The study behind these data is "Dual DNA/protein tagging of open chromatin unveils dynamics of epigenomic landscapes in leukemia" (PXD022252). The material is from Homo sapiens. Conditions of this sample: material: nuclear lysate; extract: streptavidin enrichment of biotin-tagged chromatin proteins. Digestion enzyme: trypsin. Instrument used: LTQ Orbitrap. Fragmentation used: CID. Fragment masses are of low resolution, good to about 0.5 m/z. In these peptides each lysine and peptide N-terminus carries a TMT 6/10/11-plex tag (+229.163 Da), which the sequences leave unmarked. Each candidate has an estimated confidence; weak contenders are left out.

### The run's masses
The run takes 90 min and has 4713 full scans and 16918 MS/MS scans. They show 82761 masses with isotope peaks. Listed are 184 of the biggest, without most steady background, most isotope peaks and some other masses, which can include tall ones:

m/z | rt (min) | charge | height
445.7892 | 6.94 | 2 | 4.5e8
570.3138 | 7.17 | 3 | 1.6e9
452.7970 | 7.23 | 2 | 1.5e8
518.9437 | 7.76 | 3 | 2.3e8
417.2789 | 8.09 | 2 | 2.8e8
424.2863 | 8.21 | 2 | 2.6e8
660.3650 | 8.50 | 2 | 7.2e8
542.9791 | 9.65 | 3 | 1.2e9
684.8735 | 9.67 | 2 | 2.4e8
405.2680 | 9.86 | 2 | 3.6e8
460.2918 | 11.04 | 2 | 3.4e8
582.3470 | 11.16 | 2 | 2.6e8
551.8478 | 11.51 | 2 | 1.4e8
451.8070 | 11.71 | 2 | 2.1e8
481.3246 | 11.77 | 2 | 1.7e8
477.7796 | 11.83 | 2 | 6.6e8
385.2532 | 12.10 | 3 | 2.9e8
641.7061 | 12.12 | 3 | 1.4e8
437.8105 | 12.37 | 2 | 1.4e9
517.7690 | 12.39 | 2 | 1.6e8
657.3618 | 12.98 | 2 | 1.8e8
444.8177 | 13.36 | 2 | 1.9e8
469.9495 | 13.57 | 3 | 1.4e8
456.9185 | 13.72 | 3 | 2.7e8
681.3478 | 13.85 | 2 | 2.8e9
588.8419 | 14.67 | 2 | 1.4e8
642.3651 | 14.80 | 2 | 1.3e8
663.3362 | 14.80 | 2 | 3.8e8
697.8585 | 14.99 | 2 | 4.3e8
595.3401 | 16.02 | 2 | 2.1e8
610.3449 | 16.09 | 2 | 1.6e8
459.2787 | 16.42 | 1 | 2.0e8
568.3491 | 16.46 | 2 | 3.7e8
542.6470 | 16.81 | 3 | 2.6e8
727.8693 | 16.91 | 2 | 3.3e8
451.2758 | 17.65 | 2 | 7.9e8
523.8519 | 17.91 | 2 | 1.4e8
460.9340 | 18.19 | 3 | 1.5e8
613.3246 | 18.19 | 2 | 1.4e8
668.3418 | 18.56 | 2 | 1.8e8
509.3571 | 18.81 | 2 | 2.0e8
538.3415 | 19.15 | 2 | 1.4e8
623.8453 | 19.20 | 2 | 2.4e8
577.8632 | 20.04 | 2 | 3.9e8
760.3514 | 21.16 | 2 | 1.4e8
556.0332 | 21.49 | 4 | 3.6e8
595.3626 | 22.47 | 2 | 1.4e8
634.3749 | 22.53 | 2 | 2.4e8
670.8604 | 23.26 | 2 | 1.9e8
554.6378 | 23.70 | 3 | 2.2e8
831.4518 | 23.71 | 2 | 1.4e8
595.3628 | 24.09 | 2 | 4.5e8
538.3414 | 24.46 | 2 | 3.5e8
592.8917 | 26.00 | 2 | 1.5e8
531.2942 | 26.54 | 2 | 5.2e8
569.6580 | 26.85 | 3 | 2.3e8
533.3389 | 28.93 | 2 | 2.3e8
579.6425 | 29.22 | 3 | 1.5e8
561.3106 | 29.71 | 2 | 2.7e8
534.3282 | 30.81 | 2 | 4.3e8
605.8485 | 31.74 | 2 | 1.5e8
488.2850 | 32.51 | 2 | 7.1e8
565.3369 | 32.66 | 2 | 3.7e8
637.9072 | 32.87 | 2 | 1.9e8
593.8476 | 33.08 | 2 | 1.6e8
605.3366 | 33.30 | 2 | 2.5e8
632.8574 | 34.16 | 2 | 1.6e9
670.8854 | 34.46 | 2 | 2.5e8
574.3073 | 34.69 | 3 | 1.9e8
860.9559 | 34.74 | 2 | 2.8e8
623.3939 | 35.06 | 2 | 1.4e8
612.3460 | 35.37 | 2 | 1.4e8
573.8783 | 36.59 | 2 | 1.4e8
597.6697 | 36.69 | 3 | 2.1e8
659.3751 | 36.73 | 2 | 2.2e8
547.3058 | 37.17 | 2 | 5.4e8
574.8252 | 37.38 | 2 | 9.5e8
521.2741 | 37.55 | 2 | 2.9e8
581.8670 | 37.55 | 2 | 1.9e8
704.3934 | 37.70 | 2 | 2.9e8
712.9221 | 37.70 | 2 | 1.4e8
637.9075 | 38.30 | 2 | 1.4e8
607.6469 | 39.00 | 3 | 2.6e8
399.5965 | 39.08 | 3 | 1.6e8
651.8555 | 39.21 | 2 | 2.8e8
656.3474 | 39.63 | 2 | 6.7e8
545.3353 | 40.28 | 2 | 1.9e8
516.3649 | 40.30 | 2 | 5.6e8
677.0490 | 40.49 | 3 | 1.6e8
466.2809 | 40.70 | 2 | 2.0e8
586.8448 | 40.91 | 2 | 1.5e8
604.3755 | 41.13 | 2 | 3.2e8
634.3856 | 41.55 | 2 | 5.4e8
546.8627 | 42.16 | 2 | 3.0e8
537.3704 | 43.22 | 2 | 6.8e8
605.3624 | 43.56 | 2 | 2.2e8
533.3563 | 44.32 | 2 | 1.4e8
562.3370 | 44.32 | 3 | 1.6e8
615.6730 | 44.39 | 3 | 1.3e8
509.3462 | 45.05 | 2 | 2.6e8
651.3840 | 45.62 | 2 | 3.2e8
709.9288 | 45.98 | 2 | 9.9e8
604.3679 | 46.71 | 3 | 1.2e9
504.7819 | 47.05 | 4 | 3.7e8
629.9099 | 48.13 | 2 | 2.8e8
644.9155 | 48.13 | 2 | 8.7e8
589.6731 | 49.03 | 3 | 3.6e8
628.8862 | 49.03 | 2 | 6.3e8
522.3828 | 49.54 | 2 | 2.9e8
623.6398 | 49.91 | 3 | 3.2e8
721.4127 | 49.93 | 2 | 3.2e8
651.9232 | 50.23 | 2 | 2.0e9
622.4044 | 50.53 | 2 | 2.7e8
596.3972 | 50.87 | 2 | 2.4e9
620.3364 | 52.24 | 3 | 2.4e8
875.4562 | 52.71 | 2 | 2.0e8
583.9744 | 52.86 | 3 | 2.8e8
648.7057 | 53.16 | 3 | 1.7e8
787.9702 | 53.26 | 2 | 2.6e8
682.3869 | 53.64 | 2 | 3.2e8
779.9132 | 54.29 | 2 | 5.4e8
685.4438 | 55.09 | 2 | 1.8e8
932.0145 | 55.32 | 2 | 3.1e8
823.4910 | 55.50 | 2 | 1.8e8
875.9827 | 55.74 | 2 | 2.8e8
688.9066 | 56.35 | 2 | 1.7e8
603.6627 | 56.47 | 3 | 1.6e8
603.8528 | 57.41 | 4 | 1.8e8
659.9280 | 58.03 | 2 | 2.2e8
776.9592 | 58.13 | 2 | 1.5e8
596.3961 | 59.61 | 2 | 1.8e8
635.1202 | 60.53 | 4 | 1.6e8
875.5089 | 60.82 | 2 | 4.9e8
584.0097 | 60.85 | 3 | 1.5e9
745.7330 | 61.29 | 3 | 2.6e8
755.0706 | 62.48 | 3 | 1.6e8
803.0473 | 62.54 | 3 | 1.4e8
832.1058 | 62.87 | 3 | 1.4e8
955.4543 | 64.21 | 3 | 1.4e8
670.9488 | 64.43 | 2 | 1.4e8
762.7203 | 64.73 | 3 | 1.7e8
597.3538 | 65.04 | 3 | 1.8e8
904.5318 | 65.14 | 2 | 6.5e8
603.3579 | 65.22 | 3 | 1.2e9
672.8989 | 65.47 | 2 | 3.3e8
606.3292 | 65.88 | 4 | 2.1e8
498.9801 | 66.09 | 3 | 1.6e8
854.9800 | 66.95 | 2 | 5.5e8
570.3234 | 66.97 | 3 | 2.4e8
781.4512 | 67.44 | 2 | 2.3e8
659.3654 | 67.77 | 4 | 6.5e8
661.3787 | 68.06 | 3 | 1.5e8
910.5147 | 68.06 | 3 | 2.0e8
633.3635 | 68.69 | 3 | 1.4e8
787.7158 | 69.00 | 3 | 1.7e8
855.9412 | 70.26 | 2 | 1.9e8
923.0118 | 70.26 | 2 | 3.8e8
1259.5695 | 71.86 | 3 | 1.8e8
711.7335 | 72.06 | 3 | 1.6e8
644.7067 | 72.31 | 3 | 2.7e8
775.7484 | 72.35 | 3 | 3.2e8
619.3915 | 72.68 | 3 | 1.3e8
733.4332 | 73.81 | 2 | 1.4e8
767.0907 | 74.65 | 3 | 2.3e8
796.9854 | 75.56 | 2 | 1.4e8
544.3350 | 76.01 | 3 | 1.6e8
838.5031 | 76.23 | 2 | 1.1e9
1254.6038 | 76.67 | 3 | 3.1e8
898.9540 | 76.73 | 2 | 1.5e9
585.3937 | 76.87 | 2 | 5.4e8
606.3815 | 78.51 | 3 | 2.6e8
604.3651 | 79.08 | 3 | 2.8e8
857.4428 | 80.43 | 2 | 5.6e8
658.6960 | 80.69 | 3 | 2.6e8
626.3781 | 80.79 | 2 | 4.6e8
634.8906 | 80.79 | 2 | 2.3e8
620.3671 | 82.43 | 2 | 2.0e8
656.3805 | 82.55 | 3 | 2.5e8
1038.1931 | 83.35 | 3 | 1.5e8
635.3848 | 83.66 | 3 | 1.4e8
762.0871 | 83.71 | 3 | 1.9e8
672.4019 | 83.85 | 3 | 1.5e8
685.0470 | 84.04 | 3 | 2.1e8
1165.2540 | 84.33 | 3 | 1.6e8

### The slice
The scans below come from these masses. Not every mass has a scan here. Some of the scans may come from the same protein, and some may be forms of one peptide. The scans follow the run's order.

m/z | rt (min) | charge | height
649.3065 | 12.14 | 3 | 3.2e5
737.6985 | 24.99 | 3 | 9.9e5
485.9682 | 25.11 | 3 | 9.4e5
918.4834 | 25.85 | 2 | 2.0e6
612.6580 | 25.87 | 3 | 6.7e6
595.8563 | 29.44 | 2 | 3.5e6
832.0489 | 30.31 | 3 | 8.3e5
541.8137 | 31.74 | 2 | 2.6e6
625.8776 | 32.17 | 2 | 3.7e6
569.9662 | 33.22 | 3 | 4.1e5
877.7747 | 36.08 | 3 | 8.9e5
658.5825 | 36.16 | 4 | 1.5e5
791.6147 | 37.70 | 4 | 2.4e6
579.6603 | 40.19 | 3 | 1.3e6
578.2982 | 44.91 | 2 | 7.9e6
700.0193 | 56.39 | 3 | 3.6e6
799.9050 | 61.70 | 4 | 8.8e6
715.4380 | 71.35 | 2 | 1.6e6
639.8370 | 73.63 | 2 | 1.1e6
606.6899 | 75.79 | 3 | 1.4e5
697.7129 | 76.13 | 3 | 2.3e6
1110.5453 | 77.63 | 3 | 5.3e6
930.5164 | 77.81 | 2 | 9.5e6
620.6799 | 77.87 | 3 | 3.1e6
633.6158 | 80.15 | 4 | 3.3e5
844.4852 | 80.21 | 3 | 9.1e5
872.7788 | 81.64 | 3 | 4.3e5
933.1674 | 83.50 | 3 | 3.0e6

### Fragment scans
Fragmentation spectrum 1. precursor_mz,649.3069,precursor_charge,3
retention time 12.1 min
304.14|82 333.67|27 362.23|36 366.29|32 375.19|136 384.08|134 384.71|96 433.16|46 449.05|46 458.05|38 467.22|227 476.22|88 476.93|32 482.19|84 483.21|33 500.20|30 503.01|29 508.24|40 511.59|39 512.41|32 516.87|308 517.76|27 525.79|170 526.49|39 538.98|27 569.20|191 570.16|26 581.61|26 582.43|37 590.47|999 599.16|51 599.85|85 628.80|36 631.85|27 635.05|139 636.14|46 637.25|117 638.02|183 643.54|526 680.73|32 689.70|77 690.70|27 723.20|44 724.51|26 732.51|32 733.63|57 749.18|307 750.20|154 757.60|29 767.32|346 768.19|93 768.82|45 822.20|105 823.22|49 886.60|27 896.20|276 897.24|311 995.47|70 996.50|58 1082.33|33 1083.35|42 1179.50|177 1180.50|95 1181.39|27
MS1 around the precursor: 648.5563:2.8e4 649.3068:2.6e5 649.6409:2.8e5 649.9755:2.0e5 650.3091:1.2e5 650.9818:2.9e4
Putative IDs:
* DHSPTPSVFNSDEER (0.99)
From: Pre-mRNA 3'-end-processing factor FIP1 (FIP1L1, Q6UN15)
Matched peaks: 304.14 = y2 | 333.67 = b4^2 | 375.19 = y6^2 or b5-H2O^2 | 384.08 = b5^2 | 433.16 = y3 | 467.22 = b7-H2O^2 | 476.22 = b7^2 | 482.19 = b2 | 483.21 = b2+i | 516.87 = b8-H2O^2 | 525.79 = b8^2 | 569.20 = b3 | 570.16 = b3+i | 590.47 = y10^2 | 599.16 = b9^2 | 635.05 = y5 | 636.14 = y5+i | 643.54 = p-H2O^3 | 749.18 = y6 | 750.20 = y6+i | 767.32 = b5 | 768.19 = b5+i | 822.20 = b13^2 | 896.20 = y7 | 995.47 = y8 | 1082.33 = y9 | 1179.50 = y10 | 1180.50 = y10+i

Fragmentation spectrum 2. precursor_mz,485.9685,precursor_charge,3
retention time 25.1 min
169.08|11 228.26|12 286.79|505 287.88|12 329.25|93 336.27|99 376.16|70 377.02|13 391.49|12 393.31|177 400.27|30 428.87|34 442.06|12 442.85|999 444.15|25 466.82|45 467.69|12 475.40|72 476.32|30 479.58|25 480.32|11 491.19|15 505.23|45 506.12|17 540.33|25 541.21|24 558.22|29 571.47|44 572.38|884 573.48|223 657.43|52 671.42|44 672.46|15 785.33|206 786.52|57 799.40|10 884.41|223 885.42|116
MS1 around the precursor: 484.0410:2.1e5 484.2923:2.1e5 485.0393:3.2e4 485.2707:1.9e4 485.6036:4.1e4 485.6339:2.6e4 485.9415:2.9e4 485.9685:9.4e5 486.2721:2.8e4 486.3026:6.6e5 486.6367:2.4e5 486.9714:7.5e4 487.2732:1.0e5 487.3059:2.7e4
Putative IDs:
* EQAVQVPVK (0.99)
From: Protein PRRC2B (PRRC2B, Q5JSZ5)
Matched peaks: 286.79 = y3^2 | 329.25 = b4^2 | 336.27 = y4^2 | 376.16 = y1 | 377.02 = y1+i | 393.31 = b5^2 | 400.27 = y5^2 | 442.85 = b6^2 | 475.40 = y2 | 476.32 = y2+i | 558.22 = b3 | 572.38 = y3 | 573.48 = y3+i | 657.43 = b4 | 671.42 = y4 | 672.46 = y4+i | 785.33 = b5 | 786.52 = b5+i | 884.41 = b6 | 885.42 = b6+i

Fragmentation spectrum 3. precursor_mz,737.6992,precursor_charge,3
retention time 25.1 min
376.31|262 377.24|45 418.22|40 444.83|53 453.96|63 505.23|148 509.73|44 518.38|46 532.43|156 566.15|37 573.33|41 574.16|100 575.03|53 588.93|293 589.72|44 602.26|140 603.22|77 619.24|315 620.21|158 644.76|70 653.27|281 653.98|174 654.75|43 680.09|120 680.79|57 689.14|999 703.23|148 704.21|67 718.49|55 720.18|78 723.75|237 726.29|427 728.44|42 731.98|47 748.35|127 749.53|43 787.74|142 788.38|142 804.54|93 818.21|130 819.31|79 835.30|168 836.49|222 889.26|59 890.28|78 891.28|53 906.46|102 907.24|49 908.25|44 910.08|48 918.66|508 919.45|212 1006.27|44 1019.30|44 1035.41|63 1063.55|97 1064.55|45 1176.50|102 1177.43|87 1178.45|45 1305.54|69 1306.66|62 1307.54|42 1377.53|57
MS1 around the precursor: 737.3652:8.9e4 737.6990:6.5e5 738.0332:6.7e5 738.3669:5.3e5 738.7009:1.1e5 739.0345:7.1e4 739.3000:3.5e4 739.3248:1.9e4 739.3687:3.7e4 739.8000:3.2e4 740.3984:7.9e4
Putative IDs:
* NMVETSDGLEASENEK (0.99)
From: Selenocysteine insertion sequence-binding protein 2-like (SECISBP2L, Q93073)
Matched peaks: 376.31 = y1 | 377.24 = y1+i | 418.22 = y5^2 | 505.23 = y2 | 518.38 = y7^2 | 532.43 = b8^2 | 574.16 = b3 | 588.93 = b9^2 | 602.26 = y3-NH3 | 619.24 = y3 | 620.21 = y3+i | 653.27 = b10^2 | 689.14 = b11^2 | 703.23 = b4 | 748.35 = y4 | 749.53 = y4+i | 787.74 = b13-H2O^2 | 804.54 = b5 | 818.21 = y5-NH3 | 835.30 = y5 | 906.46 = y6 | 918.66 = b15^2 | 1006.27 = b7 | 1035.41 = y7 | 1063.55 = b8 | 1064.55 = b8+i | 1176.50 = b9 | 1177.43 = b9+i | 1305.54 = b10 | 1306.66 = b10+i

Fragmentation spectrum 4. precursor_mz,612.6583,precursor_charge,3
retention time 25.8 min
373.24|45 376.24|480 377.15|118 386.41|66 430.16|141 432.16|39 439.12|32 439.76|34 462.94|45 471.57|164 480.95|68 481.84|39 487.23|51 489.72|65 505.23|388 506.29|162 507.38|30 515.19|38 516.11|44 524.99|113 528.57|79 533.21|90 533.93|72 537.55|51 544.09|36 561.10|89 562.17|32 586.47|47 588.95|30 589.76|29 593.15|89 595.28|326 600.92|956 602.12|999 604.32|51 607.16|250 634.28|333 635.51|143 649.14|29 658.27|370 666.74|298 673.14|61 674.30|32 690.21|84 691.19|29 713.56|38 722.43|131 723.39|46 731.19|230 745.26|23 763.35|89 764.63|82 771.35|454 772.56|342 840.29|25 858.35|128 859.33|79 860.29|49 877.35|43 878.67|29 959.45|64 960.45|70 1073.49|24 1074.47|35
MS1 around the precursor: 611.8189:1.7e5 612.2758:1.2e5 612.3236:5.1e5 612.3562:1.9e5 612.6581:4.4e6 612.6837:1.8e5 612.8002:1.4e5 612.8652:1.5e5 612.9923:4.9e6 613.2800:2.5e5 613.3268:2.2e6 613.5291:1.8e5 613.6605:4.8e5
Putative IDs:
* ELDAISTNEEEK (0.99)
From: DNA primase small subunit (PRIM1, P49642)
Matched peaks: 376.24 = y1 | 377.15 = y1+i | 487.23 = y2-H2O | 489.72 = y6^2 | 505.23 = y2 | 506.29 = y2+i | 533.21 = y7^2 | 602.12 = b9^2 | 634.28 = y3 | 658.27 = b4 | 666.74 = b10^2 | 763.35 = y4 | 771.35 = b5 | 858.35 = b6 | 877.35 = y5 | 959.45 = b7 | 960.45 = y6-H2O | 1073.49 = b8

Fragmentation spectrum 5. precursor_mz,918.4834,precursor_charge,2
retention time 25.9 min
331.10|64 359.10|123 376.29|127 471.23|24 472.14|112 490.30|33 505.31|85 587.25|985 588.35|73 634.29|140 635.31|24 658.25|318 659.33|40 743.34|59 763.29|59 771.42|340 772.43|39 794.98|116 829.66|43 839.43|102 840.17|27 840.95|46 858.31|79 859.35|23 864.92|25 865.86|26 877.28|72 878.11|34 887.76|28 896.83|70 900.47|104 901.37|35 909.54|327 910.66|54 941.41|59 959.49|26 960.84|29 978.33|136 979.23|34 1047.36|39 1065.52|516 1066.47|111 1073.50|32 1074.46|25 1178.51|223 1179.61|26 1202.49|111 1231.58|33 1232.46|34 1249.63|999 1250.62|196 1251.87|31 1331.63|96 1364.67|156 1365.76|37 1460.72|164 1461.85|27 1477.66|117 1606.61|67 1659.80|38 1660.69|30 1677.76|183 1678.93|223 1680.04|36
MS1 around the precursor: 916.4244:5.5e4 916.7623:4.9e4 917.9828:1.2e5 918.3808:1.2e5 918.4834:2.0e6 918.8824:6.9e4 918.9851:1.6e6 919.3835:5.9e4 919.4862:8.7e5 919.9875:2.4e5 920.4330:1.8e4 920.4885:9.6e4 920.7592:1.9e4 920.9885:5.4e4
Same neutral mass as scan 4, at another charge and at about the same time. Recurring here: scan 4's b6, b7, b8, y1, y2, y3, y4 and y5.
Putative IDs:
* ELDAISTNEEEK (0.99)
From: DNA primase small subunit (PRIM1, P49642)
Matched peaks: 331.10 = a1 | 359.10 = b1 | 376.29 = y1 | 472.14 = b2 | 505.31 = y2 | 587.25 = b3 | 588.35 = b3+i | 634.29 = y3 | 635.31 = y3+i | 658.25 = b4 | 659.33 = b4+i | 743.34 = a5 | 763.29 = y4 | 771.42 = b5 | 772.43 = b5+i | 858.31 = b6 | 877.28 = y5 | 878.11 = y5+i | 909.54 = p-H2O^2 | 941.41 = b7-H2O | 959.49 = b7 | 978.33 = y6 | 979.23 = y6+i | 1047.36 = y7-H2O | 1065.52 = y7 | 1066.47 = y7+i | 1073.50 = b8 | 1074.46 = b8+i | 1178.51 = y8 | 1179.61 = y8+i | 1202.49 = b9 | 1231.58 = y9-H2O | 1232.46 = y9-NH3 | 1249.63 = y9 | 1250.62 = y9+i | 1331.63 = b10 | 1364.67 = y10 | 1365.76 = y10+i | 1460.72 = b11 | 1461.85 = b11+i | 1477.66 = y11

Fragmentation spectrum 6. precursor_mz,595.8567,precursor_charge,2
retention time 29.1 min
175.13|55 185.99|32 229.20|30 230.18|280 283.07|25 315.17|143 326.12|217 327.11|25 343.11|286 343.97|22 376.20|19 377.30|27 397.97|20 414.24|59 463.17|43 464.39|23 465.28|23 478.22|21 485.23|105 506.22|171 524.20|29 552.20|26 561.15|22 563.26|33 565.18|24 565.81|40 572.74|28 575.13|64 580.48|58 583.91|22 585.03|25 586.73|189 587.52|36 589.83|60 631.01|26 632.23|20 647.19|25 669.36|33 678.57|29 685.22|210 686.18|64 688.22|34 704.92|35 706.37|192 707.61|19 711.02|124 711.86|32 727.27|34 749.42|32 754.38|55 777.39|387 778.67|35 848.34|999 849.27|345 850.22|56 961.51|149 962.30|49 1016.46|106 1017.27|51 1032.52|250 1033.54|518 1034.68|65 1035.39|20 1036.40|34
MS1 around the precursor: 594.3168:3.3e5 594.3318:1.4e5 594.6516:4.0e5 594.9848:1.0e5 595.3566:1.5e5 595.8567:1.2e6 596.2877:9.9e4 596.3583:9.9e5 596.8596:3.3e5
Putative IDs:
* LYSIAAPAR (0.99)
From: Lysophosphatidylserine lipase ABHD12 (ABHD12, Q8N2K0)
Matched peaks: 175.13 = y1 | 315.17 = a1 | 326.12 = y3-NH3 | 343.11 = y3 or b1 | 414.24 = y4 | 478.22 = a2 | 485.23 = y5 | 506.22 = b2 | 565.18 = a3 | 586.73 = p-H2O^2 | 685.22 = y7 | 686.18 = y7+i | 706.37 = b4 | 749.42 = a5 | 777.39 = b5 | 848.34 = y8 | 849.27 = y8+i | 1016.46 = b8 | 1017.27 = b8+i

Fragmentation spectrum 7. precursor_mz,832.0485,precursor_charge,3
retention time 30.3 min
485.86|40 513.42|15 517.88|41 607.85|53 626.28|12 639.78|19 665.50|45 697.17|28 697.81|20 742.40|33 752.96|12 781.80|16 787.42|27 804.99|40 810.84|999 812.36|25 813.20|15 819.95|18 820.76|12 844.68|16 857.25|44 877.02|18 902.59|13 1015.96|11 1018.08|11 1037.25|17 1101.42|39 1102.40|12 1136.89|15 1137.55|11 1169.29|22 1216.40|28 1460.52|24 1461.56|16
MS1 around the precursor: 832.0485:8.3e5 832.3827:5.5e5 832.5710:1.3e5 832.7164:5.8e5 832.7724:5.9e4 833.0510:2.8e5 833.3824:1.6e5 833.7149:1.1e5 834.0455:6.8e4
Putative IDs:
* GIINDDEDDEDLMM[+15.9949]ASGRPR (0.45)
* GIINDDEDDEDLM[+15.9949]MASGRPR (0.45)
From: WD repeat and HMG-box DNA-binding protein 1 (WDHD1, O75717)
Matched peaks, assuming the first: 517.88 = y9^2 | 697.17 = y12^2 | 742.40 = b5 | 787.42 = b12^2 | 810.84 = y14-NH3^2 or y14-H2O^2 | 857.25 = b6 | 1101.42 = b8 | 1102.40 = b8+i | 1216.40 = b9 | 1460.52 = b11 | 1461.56 = b11+i

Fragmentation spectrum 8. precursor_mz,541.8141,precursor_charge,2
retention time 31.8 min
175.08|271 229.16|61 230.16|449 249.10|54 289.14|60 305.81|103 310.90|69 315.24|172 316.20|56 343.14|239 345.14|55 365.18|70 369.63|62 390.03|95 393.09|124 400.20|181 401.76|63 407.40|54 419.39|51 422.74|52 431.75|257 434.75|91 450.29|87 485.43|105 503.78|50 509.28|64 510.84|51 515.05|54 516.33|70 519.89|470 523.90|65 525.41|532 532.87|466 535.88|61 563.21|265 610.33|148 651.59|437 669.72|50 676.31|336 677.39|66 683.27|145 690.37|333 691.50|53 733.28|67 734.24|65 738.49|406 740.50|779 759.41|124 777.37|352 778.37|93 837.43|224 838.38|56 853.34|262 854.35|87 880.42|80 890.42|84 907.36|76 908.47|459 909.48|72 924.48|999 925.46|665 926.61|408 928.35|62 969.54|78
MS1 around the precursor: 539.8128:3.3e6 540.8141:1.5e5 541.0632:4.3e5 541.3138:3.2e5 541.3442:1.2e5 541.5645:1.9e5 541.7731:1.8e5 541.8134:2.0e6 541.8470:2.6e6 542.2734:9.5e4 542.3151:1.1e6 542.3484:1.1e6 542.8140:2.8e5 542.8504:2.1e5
Putative IDs:
* YGIITMR (0.99)
From: DDB1- and CUL4-associated factor 4-like protein 2 (DCAF4L2, Q8NA75)
Matched peaks: 175.08 = y1 | 289.14 = y2-NH3 | 365.18 = a1 | 390.03 = y3-NH3 | 393.09 = b1 | 450.29 = b2 | 532.87 = p-H2O^2 | 563.21 = b3 | 676.31 = b4 | 677.39 = b4+i | 690.37 = y6 | 691.50 = y6+i | 759.41 = b5-H2O | 777.37 = b5 | 778.37 = b5+i | 880.42 = a6 | 890.42 = b6-H2O | 908.47 = b6 | 909.48 = b6+i

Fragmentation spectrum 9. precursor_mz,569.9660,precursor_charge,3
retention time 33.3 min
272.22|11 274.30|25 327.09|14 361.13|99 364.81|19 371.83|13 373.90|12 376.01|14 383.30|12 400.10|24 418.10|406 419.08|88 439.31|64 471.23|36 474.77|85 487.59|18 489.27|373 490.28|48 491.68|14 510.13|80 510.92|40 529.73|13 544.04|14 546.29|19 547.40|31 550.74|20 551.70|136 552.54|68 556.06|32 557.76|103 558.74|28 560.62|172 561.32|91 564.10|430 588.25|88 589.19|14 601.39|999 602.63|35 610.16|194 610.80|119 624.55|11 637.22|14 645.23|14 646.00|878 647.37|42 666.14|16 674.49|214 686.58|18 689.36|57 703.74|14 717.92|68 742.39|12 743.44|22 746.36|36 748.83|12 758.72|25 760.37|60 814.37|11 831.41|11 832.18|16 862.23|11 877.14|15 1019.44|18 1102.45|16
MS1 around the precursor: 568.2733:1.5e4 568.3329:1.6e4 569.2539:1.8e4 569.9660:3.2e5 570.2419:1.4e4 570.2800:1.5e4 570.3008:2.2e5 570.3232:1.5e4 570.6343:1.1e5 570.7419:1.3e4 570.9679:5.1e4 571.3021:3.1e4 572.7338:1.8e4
Putative IDs:
* SATEQMAATVAGSVR (0.99)
From: Enhancer of mRNA-decapping protein 4 (EDC4, Q6P2E9)
Matched peaks: 361.13 = y3 | 400.10 = y4-H2O | 418.10 = y4 | 419.08 = y4+i | 474.77 = b7^2 | 489.27 = y5 or b3 | 510.13 = b8^2 | 551.70 = b9-H2O^2 | 560.62 = b9^2 | 564.10 = p-H2O^3 | 588.25 = y6 | 589.19 = y6+i | 601.39 = b10-H2O^2 or y12-H2O^2 | 610.16 = y12^2 or b10^2 | 646.00 = b11^2 | 674.49 = b12^2 | 689.36 = y7 | 717.92 = b13^2 | 743.44 = y8-NH3 | 746.36 = b5 | 760.37 = y8

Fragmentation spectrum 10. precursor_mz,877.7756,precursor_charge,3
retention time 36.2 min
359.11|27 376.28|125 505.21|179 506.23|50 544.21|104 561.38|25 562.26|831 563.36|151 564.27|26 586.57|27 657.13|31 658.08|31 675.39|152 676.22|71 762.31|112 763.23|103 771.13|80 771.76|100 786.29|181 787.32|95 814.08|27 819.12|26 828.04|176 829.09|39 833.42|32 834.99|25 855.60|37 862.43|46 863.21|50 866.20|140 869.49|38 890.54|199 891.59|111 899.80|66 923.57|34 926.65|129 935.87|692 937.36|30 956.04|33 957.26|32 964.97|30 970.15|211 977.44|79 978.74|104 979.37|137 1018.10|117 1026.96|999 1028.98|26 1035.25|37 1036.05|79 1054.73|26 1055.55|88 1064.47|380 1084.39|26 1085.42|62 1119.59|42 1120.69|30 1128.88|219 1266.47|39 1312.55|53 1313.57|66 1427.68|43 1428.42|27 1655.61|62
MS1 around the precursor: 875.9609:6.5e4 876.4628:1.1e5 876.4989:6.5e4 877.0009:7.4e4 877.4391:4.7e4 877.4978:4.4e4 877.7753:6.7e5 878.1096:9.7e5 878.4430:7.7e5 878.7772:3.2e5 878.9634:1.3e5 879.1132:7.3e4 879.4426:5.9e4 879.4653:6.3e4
Putative IDs:
* EGPGSEPDSQVDGGLSGASLGEK (0.99)
From: Protein PRRC2B (PRRC2B, Q5JSZ5)
Matched peaks: 359.11 = b1 | 376.28 = y1 | 505.21 = y2 | 506.23 = y2+i | 544.21 = y3-H2O | 562.26 = y3 | 563.36 = y3+i | 675.39 = y4 | 676.22 = y4+i | 762.31 = y5 | 771.76 = b14^2 | 786.29 = b6 | 787.32 = b6+i | 828.04 = b15^2 | 833.42 = y6 | 862.43 = b16-H2O^2 | 890.54 = y7 | 891.59 = y7+i | 899.80 = b17^2 | 923.57 = y17^2 | 926.65 = b18-H2O^2 | 935.87 = b18^2 | 970.15 = b19-H2O^2 | 977.44 = y8 | 978.74 = b19^2 or y18-H2O^2 | 1026.96 = b20-H2O^2 | 1064.47 = b21^2 | 1085.42 = b9 | 1119.59 = b22-H2O^2 | 1312.55 = b11 | 1427.68 = b12

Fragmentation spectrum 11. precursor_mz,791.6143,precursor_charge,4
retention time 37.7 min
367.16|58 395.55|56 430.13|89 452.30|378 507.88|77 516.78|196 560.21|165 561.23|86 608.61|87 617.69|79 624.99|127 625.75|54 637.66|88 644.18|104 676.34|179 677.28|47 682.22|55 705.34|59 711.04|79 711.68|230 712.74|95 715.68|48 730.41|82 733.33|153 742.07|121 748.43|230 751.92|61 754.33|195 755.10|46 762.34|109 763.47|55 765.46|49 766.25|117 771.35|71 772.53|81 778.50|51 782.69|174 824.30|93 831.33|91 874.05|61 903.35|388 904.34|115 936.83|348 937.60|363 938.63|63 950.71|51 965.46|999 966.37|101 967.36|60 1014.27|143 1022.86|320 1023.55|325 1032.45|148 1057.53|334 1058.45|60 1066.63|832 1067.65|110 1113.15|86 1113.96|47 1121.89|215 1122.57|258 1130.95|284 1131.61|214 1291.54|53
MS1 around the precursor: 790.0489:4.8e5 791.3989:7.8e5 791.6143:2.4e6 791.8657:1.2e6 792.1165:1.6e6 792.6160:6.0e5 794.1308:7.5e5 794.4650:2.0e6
Putative IDs:
* TVMDGGLESDGPNMTENGLEDESRPQR (0.99)
From: RNA-binding protein FXR2 (FXR2, P51116)
Matched peaks: 430.13 = b2 | 452.30 = b7^2 | 624.99 = y16^3 | 644.18 = y17^3 | 676.34 = b4 | 677.28 = b4+i | 733.33 = b5 | 751.92 = b13^2 | 754.33 = y6-H2O or y20^3 | 762.34 = a6 | 766.25 = y13^2 | 772.53 = y6 | 831.33 = y14^2 | 903.35 = b7 | 904.34 = b7+i | 936.83 = y16^2 | 965.46 = y17^2 | 1022.86 = y18^2 | 1032.45 = b8 | 1057.53 = y19-H2O^2 | 1066.63 = y19^2 | 1130.95 = y20^2 | 1291.54 = b11

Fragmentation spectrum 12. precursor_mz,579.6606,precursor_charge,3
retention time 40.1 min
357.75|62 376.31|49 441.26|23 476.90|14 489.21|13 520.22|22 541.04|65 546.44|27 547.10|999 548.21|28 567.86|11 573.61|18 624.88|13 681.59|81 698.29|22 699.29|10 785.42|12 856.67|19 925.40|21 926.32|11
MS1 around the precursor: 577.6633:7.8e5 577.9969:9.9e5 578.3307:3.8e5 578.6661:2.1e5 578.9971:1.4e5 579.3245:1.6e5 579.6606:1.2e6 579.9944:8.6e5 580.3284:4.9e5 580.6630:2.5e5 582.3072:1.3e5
Putative IDs: not identified

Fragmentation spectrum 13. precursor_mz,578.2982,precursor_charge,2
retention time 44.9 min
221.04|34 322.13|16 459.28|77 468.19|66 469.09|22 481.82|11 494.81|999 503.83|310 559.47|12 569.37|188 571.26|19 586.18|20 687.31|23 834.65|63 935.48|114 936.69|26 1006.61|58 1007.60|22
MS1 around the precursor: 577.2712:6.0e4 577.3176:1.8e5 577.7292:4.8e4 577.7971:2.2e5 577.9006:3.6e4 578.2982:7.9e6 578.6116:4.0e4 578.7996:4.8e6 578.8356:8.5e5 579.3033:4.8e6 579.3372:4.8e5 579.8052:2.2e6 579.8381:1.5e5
Putative IDs: no reliable match

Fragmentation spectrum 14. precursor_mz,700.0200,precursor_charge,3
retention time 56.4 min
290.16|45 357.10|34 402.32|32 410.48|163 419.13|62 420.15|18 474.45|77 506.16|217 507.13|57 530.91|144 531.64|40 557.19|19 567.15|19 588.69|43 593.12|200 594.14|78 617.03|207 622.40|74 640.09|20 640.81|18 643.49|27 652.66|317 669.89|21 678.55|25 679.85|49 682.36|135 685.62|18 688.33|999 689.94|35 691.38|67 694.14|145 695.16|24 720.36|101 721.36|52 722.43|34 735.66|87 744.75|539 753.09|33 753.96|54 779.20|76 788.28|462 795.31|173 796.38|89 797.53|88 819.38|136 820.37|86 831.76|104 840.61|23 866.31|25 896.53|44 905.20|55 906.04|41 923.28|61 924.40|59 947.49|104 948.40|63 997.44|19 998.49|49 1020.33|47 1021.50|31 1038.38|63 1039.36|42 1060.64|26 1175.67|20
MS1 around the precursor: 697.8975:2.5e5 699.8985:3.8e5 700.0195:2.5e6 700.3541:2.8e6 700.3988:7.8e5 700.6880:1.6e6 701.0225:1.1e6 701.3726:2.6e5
Putative IDs:
* TEFLVQLDGATTSSEDR (0.99)
From: Fidgetin-like protein 1 (FIGNL1, Q6PIW4)
Matched peaks: 290.16 = y2 | 410.48 = b5^2 | 419.13 = y3 | 420.15 = y3+i | 506.16 = y4 | 507.13 = y4+i | 530.91 = b7^2 | 593.12 = y5 | 594.14 = y5+i | 617.03 = b9^2 | 652.66 = b10^2 | 689.94 = y13^2 | 720.36 = b4 | 721.36 = b4+i | 744.75 = b12-H2O^2 | 788.28 = b13-H2O^2 | 795.31 = y7 | 796.38 = y7+i | 819.38 = b5 | 820.37 = b5+i | 866.31 = y8 | 923.28 = y9 | 947.49 = b6 | 948.40 = b6+i | 1020.33 = y10-H2O | 1021.50 = y10-H2O+i | 1038.38 = y10 | 1039.36 = y10+i | 1060.64 = b7 | 1175.67 = b8

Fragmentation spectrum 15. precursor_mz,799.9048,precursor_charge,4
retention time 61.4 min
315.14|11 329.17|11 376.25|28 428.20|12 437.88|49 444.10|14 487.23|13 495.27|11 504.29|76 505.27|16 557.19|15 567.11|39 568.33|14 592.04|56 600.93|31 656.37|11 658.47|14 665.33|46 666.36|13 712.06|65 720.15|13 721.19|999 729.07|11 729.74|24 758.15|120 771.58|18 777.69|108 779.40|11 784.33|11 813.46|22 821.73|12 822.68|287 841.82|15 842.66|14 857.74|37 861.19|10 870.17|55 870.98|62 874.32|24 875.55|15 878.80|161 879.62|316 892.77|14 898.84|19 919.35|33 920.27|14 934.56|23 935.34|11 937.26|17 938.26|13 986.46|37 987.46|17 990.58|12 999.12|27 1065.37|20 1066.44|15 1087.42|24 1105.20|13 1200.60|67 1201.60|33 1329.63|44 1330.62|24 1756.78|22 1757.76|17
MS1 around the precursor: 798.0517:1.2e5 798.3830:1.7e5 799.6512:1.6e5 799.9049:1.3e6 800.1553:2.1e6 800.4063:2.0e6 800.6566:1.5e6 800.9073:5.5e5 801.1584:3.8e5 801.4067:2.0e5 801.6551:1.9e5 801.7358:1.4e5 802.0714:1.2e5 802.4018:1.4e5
Putative IDs:
* VGAN[+0.9840]GEVETLEQGELPPQEDPSWQK (0.90)
From: Transcriptional repressor CTCF (CTCF, P49711)
Matched peaks: 376.25 = y1 | 437.88 = y5^2 | 504.29 = y2 | 505.27 = y2+i | 600.93 = b10^2 | 665.33 = b11^2 | 721.19 = y10^2 | 758.15 = b13^2 | 777.69 = y11^2 | 813.46 = b14-H2O^2 | 822.68 = b14^2 | 874.32 = y5 | 878.80 = b15^2 | 934.56 = y14^2 | 986.46 = b8 | 987.46 = b8+i | 999.12 = y15^2 | 1087.42 = b9 | 1200.60 = b10 | 1329.63 = b11 | 1330.62 = b11+i | 1756.78 = b15 | 1757.76 = b15+i

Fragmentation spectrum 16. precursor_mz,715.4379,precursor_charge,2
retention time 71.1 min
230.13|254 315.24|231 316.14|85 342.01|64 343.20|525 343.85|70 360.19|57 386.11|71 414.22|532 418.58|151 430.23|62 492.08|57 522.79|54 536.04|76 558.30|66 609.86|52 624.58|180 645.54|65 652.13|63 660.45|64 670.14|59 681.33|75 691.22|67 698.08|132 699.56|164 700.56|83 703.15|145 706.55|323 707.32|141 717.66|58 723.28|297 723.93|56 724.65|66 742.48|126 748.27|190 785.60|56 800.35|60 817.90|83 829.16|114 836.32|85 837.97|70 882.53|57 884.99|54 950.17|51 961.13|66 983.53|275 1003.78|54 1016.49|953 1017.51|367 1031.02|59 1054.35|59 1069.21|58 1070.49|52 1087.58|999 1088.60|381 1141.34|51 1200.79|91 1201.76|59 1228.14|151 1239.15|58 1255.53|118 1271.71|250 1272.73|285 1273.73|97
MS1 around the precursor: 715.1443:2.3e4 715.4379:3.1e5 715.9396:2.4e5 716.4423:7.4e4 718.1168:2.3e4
Putative IDs:
* IAPIVIFASNR (0.99)
From: RuvB-like 1 (RUVBL1, Q9Y265)
Matched peaks: 315.24 = a1 | 343.20 = b1 | 414.22 = b2 | 430.23 = y4-NH3 | 706.55 = p-H2O^2 | 707.32 = y6 | 983.53 = b7 | 1016.49 = y9 | 1017.51 = y9+i | 1070.49 = y10-NH3 | 1087.58 = y10 | 1088.60 = y10+i

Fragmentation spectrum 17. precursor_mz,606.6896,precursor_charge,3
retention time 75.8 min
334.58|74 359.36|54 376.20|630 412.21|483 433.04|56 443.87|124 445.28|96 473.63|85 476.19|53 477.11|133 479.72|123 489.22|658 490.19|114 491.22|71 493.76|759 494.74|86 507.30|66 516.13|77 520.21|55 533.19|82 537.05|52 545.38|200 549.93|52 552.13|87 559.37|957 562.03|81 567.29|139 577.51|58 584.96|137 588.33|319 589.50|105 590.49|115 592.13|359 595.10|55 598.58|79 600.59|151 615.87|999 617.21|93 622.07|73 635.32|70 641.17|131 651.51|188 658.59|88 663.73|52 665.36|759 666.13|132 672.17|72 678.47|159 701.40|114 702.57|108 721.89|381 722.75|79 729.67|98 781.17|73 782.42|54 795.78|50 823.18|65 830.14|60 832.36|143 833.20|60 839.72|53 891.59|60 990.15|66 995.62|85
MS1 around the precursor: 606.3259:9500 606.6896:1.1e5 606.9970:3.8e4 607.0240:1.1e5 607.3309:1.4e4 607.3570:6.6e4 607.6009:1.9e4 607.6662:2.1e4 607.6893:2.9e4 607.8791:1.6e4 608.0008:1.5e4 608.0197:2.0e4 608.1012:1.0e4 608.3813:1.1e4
Putative IDs:
* VDLEHYMLVLK (0.99)
From: Protein FAM118A (FAM118A, Q9NWS6)
Matched peaks: 376.20 = y1 | 412.21 = b5^2 | 489.22 = y2 | 490.19 = y2+i | 493.76 = b6^2 | 559.37 = b7^2 | 567.29 = y7^2 | 588.33 = y3 | 589.50 = y3+i | 600.59 = p-H2O^3 | 615.87 = b8^2 | 665.36 = b9^2 | 701.40 = y4 | 721.89 = b10^2 | 832.36 = y5 | 833.20 = y5+i | 995.62 = y6

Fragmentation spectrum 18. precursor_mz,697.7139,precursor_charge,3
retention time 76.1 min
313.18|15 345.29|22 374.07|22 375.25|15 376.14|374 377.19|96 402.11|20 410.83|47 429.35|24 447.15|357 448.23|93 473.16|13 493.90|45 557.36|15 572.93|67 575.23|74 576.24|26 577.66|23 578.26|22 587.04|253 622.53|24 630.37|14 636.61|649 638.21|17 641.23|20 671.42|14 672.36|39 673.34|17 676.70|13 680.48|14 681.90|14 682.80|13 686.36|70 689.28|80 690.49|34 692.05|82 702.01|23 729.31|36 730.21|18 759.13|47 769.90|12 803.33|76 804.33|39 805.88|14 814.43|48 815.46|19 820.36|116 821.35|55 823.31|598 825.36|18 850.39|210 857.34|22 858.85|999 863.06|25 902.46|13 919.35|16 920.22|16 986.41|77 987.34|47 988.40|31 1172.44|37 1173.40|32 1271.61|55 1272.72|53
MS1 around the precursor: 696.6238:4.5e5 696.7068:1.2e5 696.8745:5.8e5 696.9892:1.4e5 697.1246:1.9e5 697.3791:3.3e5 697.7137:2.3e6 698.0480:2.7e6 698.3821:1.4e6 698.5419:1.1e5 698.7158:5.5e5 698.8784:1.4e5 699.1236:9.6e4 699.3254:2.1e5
Putative IDs:
* ITDAVQEWVMNQAK (0.99)
From: CTP synthase 2 (CTPS2, Q9NRF8)
Matched peaks: 345.29 = y4^2 | 376.14 = y1 | 377.19 = y1+i | 447.15 = y2 | 448.23 = y2+i | 575.23 = y3 | 576.24 = y3+i | 577.66 = b8-H2O^2 | 587.04 = b8^2 | 636.61 = b9^2 | 672.36 = y4-NH3 | 673.34 = y4-NH3+i | 689.28 = y4 | 729.31 = b5 | 730.21 = b5+i | 803.33 = y5-NH3 | 804.33 = y5-NH3+i | 820.36 = y5 | 821.35 = y5+i | 823.31 = b12^2 | 857.34 = b6 | 858.85 = b13^2 | 986.41 = b7 | 987.34 = b7+i | 1172.44 = b8 | 1173.40 = b8+i | 1271.61 = b9 | 1272.72 = b9+i

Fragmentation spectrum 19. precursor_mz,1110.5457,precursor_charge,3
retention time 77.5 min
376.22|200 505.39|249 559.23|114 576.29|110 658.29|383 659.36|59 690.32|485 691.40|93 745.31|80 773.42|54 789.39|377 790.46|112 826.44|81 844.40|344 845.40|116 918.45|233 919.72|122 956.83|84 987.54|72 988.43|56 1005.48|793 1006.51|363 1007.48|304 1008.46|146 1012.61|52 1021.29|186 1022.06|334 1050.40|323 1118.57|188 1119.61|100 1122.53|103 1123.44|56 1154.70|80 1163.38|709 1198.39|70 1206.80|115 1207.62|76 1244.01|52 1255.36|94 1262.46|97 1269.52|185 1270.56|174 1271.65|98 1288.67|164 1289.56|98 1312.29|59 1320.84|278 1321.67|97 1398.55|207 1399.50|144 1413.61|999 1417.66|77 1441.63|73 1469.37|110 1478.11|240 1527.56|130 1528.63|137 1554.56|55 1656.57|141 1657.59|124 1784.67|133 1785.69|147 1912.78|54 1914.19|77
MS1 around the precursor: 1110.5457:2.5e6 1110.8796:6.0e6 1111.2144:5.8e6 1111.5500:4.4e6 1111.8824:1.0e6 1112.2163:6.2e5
Putative IDs:
* DVDVSVYDFEEEQQEGLLSEVNAEK (0.99)
From: Transcriptional repressor CTCF (CTCF, P49711)
Matched peaks: 376.22 = y1 | 505.39 = y2 | 559.23 = b3 | 576.29 = y3 | 658.29 = b4 | 659.36 = b4+i | 690.32 = y4 | 691.40 = y4+i | 745.31 = b5 | 773.42 = y12^2 | 789.39 = y5 | 790.46 = y5+i | 826.44 = b6-H2O | 844.40 = b6 | 845.40 = b6+i | 918.45 = y6 | 956.83 = b14^2 | 987.54 = y7-H2O | 1005.48 = y7 | 1006.51 = y7+i | 1012.61 = b15-H2O^2 | 1021.29 = b15^2 | 1050.40 = b16^2 | 1118.57 = y8 | 1119.61 = y8+i | 1122.53 = b8 | 1123.44 = b8+i | 1163.38 = b18^2 | 1206.80 = b19^2 | 1244.01 = y19^2 | 1269.52 = b9 | 1270.56 = b9+i | 1288.67 = y10 | 1289.56 = y10+i | 1320.84 = b21^2 | 1398.55 = b10 | 1399.50 = b10+i | 1413.61 = b23^2 | 1417.66 = y11 | 1478.11 = b24^2 | 1527.56 = b11 | 1656.57 = b12 | 1657.59 = b12+i | 1784.67 = b13 | 1785.69 = b13+i | 1912.78 = b14

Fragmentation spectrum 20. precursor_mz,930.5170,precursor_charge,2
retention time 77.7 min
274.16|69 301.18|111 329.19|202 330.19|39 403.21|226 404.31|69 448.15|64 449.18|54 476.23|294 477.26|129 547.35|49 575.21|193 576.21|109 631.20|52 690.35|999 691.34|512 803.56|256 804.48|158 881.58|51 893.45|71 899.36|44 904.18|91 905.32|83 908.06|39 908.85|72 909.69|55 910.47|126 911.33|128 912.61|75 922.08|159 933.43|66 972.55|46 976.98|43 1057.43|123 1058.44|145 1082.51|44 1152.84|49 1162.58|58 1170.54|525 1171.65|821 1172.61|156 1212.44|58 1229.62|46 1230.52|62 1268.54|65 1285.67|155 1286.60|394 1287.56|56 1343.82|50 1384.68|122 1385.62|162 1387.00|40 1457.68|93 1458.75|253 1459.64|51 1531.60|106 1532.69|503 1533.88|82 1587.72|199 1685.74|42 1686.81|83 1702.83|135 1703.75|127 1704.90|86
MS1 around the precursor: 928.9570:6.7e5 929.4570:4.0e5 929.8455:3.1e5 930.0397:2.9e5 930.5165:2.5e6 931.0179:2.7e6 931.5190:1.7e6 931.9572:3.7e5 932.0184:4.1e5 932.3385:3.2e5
Putative IDs:
* VFVDLEPTVIDEVR (0.99)
From: Tubulin alpha-1A chain (TUBA1A, Q71U36) (or a close relative)
Matched peaks: 274.16 = y2 | 301.18 = a1 | 329.19 = b1 | 403.21 = y3 | 404.31 = y3+i | 448.15 = a2 | 476.23 = b2 | 477.26 = b2+i | 547.35 = a3 | 575.21 = b3 | 631.20 = y5 | 690.35 = b4 | 691.34 = b4+i | 803.56 = b5 | 804.48 = b5+i | 910.47 = y8-H2O | 1057.43 = y9 | 1170.54 = y10 | 1229.62 = b9 | 1268.54 = y11-NH3 | 1285.67 = y11 | 1384.68 = y12 | 1457.68 = b11 | 1685.74 = b13

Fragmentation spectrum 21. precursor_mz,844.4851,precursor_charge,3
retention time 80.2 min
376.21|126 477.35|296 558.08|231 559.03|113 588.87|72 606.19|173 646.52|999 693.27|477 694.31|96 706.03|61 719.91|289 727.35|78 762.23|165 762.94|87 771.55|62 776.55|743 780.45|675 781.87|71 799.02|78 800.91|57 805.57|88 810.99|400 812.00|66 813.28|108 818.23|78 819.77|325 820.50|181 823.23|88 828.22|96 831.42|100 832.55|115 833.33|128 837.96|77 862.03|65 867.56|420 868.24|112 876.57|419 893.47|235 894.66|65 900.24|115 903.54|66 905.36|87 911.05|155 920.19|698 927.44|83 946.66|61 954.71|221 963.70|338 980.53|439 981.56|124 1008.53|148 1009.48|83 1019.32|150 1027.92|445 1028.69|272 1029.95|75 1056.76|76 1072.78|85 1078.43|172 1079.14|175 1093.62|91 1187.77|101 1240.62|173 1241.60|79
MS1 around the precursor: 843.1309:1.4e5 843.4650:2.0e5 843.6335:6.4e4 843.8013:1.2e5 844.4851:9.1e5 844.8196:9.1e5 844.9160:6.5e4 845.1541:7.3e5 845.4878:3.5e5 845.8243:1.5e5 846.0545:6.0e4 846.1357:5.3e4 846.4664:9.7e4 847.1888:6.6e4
Putative IDs:
* RIVELPAPADFLSLSSETK (0.99)
From: Enhancer of mRNA-decapping protein 4 (EDC4, Q6P2E9)
Matched peaks: 376.21 = y1 | 477.35 = y2 | 588.87 = b9^2 | 606.19 = y3 | 646.52 = b10^2 | 693.27 = y4 | 694.31 = y4+i | 719.91 = b11^2 | 727.35 = b4 | 762.23 = y12^2 or y5-H2O | 776.55 = b12^2 | 780.45 = y5 | 810.99 = b13-H2O^2 | 819.77 = b13^2 | 867.56 = b14-H2O^2 | 876.57 = b14^2 | 893.47 = y6 | 894.66 = y6+i | 911.05 = b15-H2O^2 | 920.19 = b15^2 | 954.71 = b16-H2O^2 | 963.70 = b16^2 | 980.53 = y7 | 981.56 = y7+i | 1008.53 = b7 | 1009.48 = b7+i | 1027.92 = b17^2 | 1078.43 = b18^2 | 1093.62 = y8 | 1240.62 = y9 | 1241.60 = y9+i

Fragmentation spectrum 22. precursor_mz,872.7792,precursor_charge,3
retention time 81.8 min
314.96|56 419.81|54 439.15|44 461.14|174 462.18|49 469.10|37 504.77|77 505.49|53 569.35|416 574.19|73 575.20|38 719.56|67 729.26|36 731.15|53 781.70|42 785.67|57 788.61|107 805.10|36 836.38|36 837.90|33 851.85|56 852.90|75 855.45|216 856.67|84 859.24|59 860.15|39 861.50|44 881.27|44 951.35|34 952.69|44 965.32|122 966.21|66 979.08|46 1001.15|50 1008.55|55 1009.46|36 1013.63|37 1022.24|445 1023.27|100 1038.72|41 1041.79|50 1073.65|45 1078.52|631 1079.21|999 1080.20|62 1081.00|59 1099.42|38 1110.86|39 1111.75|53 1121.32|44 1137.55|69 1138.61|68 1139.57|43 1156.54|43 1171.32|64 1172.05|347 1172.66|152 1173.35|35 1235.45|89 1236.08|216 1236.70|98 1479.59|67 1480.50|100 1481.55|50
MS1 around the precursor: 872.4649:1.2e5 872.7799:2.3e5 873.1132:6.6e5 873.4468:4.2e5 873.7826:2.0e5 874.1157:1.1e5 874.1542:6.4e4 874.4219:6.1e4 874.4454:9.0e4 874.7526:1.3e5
Putative IDs:
* LTEHQVAEPPEDWPALIWQQ (0.99)
From: Enhancer of mRNA-decapping protein 4 (EDC4, Q6P2E9)
Matched peaks: 419.81 = b5^2 | 461.14 = y3 | 462.18 = y3+i | 504.77 = b7^2 | 569.35 = b8^2 | 574.19 = y4 | 788.61 = b12^2 | 855.45 = y7 | 965.32 = b15^2 | 1008.55 = b7 | 1009.46 = b7+i | 1022.24 = b16^2 or y17^2 | 1078.52 = b17^2 | 1156.54 = y9 | 1172.05 = b18^2 | 1236.08 = b19^2 | 1479.59 = y12

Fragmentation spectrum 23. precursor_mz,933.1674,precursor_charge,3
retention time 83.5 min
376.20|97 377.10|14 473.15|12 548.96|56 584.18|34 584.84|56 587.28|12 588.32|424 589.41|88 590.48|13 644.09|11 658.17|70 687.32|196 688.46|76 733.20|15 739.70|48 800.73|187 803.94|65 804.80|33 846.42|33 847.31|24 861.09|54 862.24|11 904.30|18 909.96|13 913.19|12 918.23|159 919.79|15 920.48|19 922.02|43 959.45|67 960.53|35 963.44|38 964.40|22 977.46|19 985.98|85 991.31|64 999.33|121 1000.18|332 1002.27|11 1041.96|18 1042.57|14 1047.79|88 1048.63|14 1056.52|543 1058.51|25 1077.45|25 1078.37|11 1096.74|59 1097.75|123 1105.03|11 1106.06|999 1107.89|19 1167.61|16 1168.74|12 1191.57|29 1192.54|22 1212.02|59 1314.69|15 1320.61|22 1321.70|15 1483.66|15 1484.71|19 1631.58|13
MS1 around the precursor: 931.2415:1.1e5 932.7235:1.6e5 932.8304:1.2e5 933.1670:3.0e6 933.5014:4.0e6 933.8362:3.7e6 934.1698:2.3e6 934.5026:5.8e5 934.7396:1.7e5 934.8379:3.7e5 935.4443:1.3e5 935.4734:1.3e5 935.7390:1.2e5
Putative IDs:
* NEFLLLHAFYENNYIVPDK (0.99)
From: DNA polymerase alpha catalytic subunit (POLA1, P09884)
Matched peaks: 376.20 = y1 | 377.10 = y1+i | 548.96 = b7^2 | 584.18 = b8^2 | 588.32 = y3 | 589.41 = y3+i | 658.17 = b9^2 | 687.32 = y4 | 688.46 = y4+i | 739.70 = b10^2 | 800.73 = y5 | 803.94 = b11^2 | 846.42 = b5 | 861.09 = b12^2 | 918.23 = b13^2 | 959.45 = b6 | 960.53 = b6+i | 963.44 = y6 | 964.40 = y6+i | 999.33 = b14^2 | 1047.79 = b15-NH3^2 | 1056.52 = b15^2 | 1077.45 = y7 | 1078.37 = y7+i | 1106.06 = b16^2 | 1191.57 = y8 | 1192.54 = y8+i | 1314.69 = b9 | 1320.61 = y9 | 1321.70 = y9+i

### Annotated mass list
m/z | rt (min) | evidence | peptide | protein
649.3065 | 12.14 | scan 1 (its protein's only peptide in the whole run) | DHSPTPSVFNSDEER | FIP1L1 (rests on one peptide)
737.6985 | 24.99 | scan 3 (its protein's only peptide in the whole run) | NMVETSDGLEASENEK | SECISBP2L (rests on one peptide)
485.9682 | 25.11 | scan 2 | EQAVQVPVK | PRRC2B
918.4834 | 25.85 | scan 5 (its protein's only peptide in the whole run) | ELDAISTNEEEK | PRIM1 (rests on one peptide)
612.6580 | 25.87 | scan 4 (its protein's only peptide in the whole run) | ELDAISTNEEEK | PRIM1 (rests on one peptide)
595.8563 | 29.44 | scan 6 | LYSIAAPAR | ABHD12
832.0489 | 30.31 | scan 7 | GIINDDEDDEDLMM[+15.9949]ASGRPR (site uncertain) | WDHD1
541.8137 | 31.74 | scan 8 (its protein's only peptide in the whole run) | YGIITMR | DCAF4L2 (rests on one peptide)
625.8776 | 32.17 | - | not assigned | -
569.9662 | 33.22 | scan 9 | SATEQMAATVAGSVR | EDC4
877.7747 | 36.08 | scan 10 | EGPGSEPDSQVDGGLSGASLGEK | PRRC2B
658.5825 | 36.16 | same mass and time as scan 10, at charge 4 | EGPGSEPDSQVDGGLSGASLGEK | PRRC2B
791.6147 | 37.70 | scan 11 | TVMDGGLESDGPNMTENGLEDESRPQR | FXR2
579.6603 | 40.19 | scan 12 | not assigned | -
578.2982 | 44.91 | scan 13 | not assigned | -
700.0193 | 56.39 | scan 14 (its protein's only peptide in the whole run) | TEFLVQLDGATTSSEDR | FIGNL1 (rests on one peptide)
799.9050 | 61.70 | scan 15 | VGAN[+0.9840]GEVETLEQGELPPQEDPSWQK | CTCF
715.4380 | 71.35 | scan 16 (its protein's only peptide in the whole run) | IAPIVIFASNR | RUVBL1 (rests on one peptide)
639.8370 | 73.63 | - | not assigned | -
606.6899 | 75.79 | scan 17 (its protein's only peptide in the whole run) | VDLEHYMLVLK | FAM118A (rests on one peptide)
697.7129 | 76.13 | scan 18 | ITDAVQEWVMNQAK | CTPS2
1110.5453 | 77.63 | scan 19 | DVDVSVYDFEEEQQEGLLSEVNAEK | CTCF
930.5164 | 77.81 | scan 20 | VFVDLEPTVIDEVR | TUBA1A (or a close relative)
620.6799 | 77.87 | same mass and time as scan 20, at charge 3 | VFVDLEPTVIDEVR | TUBA1A (or a close relative)
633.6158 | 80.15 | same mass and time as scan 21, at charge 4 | RIVELPAPADFLSLSSETK | EDC4
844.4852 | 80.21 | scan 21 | RIVELPAPADFLSLSSETK | EDC4
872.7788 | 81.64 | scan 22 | LTEHQVAEPPEDWPALIWQQ | EDC4
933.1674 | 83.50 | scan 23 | NEFLLLHAFYENNYIVPDK | POLA1

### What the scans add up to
- Scans 2 and 10: 2 peptides of Protein PRRC2B (PRRC2B, Q5JSZ5). These scans cover residues 1391-1413 and 1582-1590 of its 2229 residues.
- Scans 9, 21 and 22: 3 peptides of Enhancer of mRNA-decapping protein 4 (EDC4, Q6P2E9). These scans cover residues 571-589, 938-957 and 1183-1197 of its 1401 residues.
- Scans 15 and 19: 2 peptides of Transcriptional repressor CTCF (CTCF, P49711). These scans cover residues 169-193 and 220-244 of its 727 residues.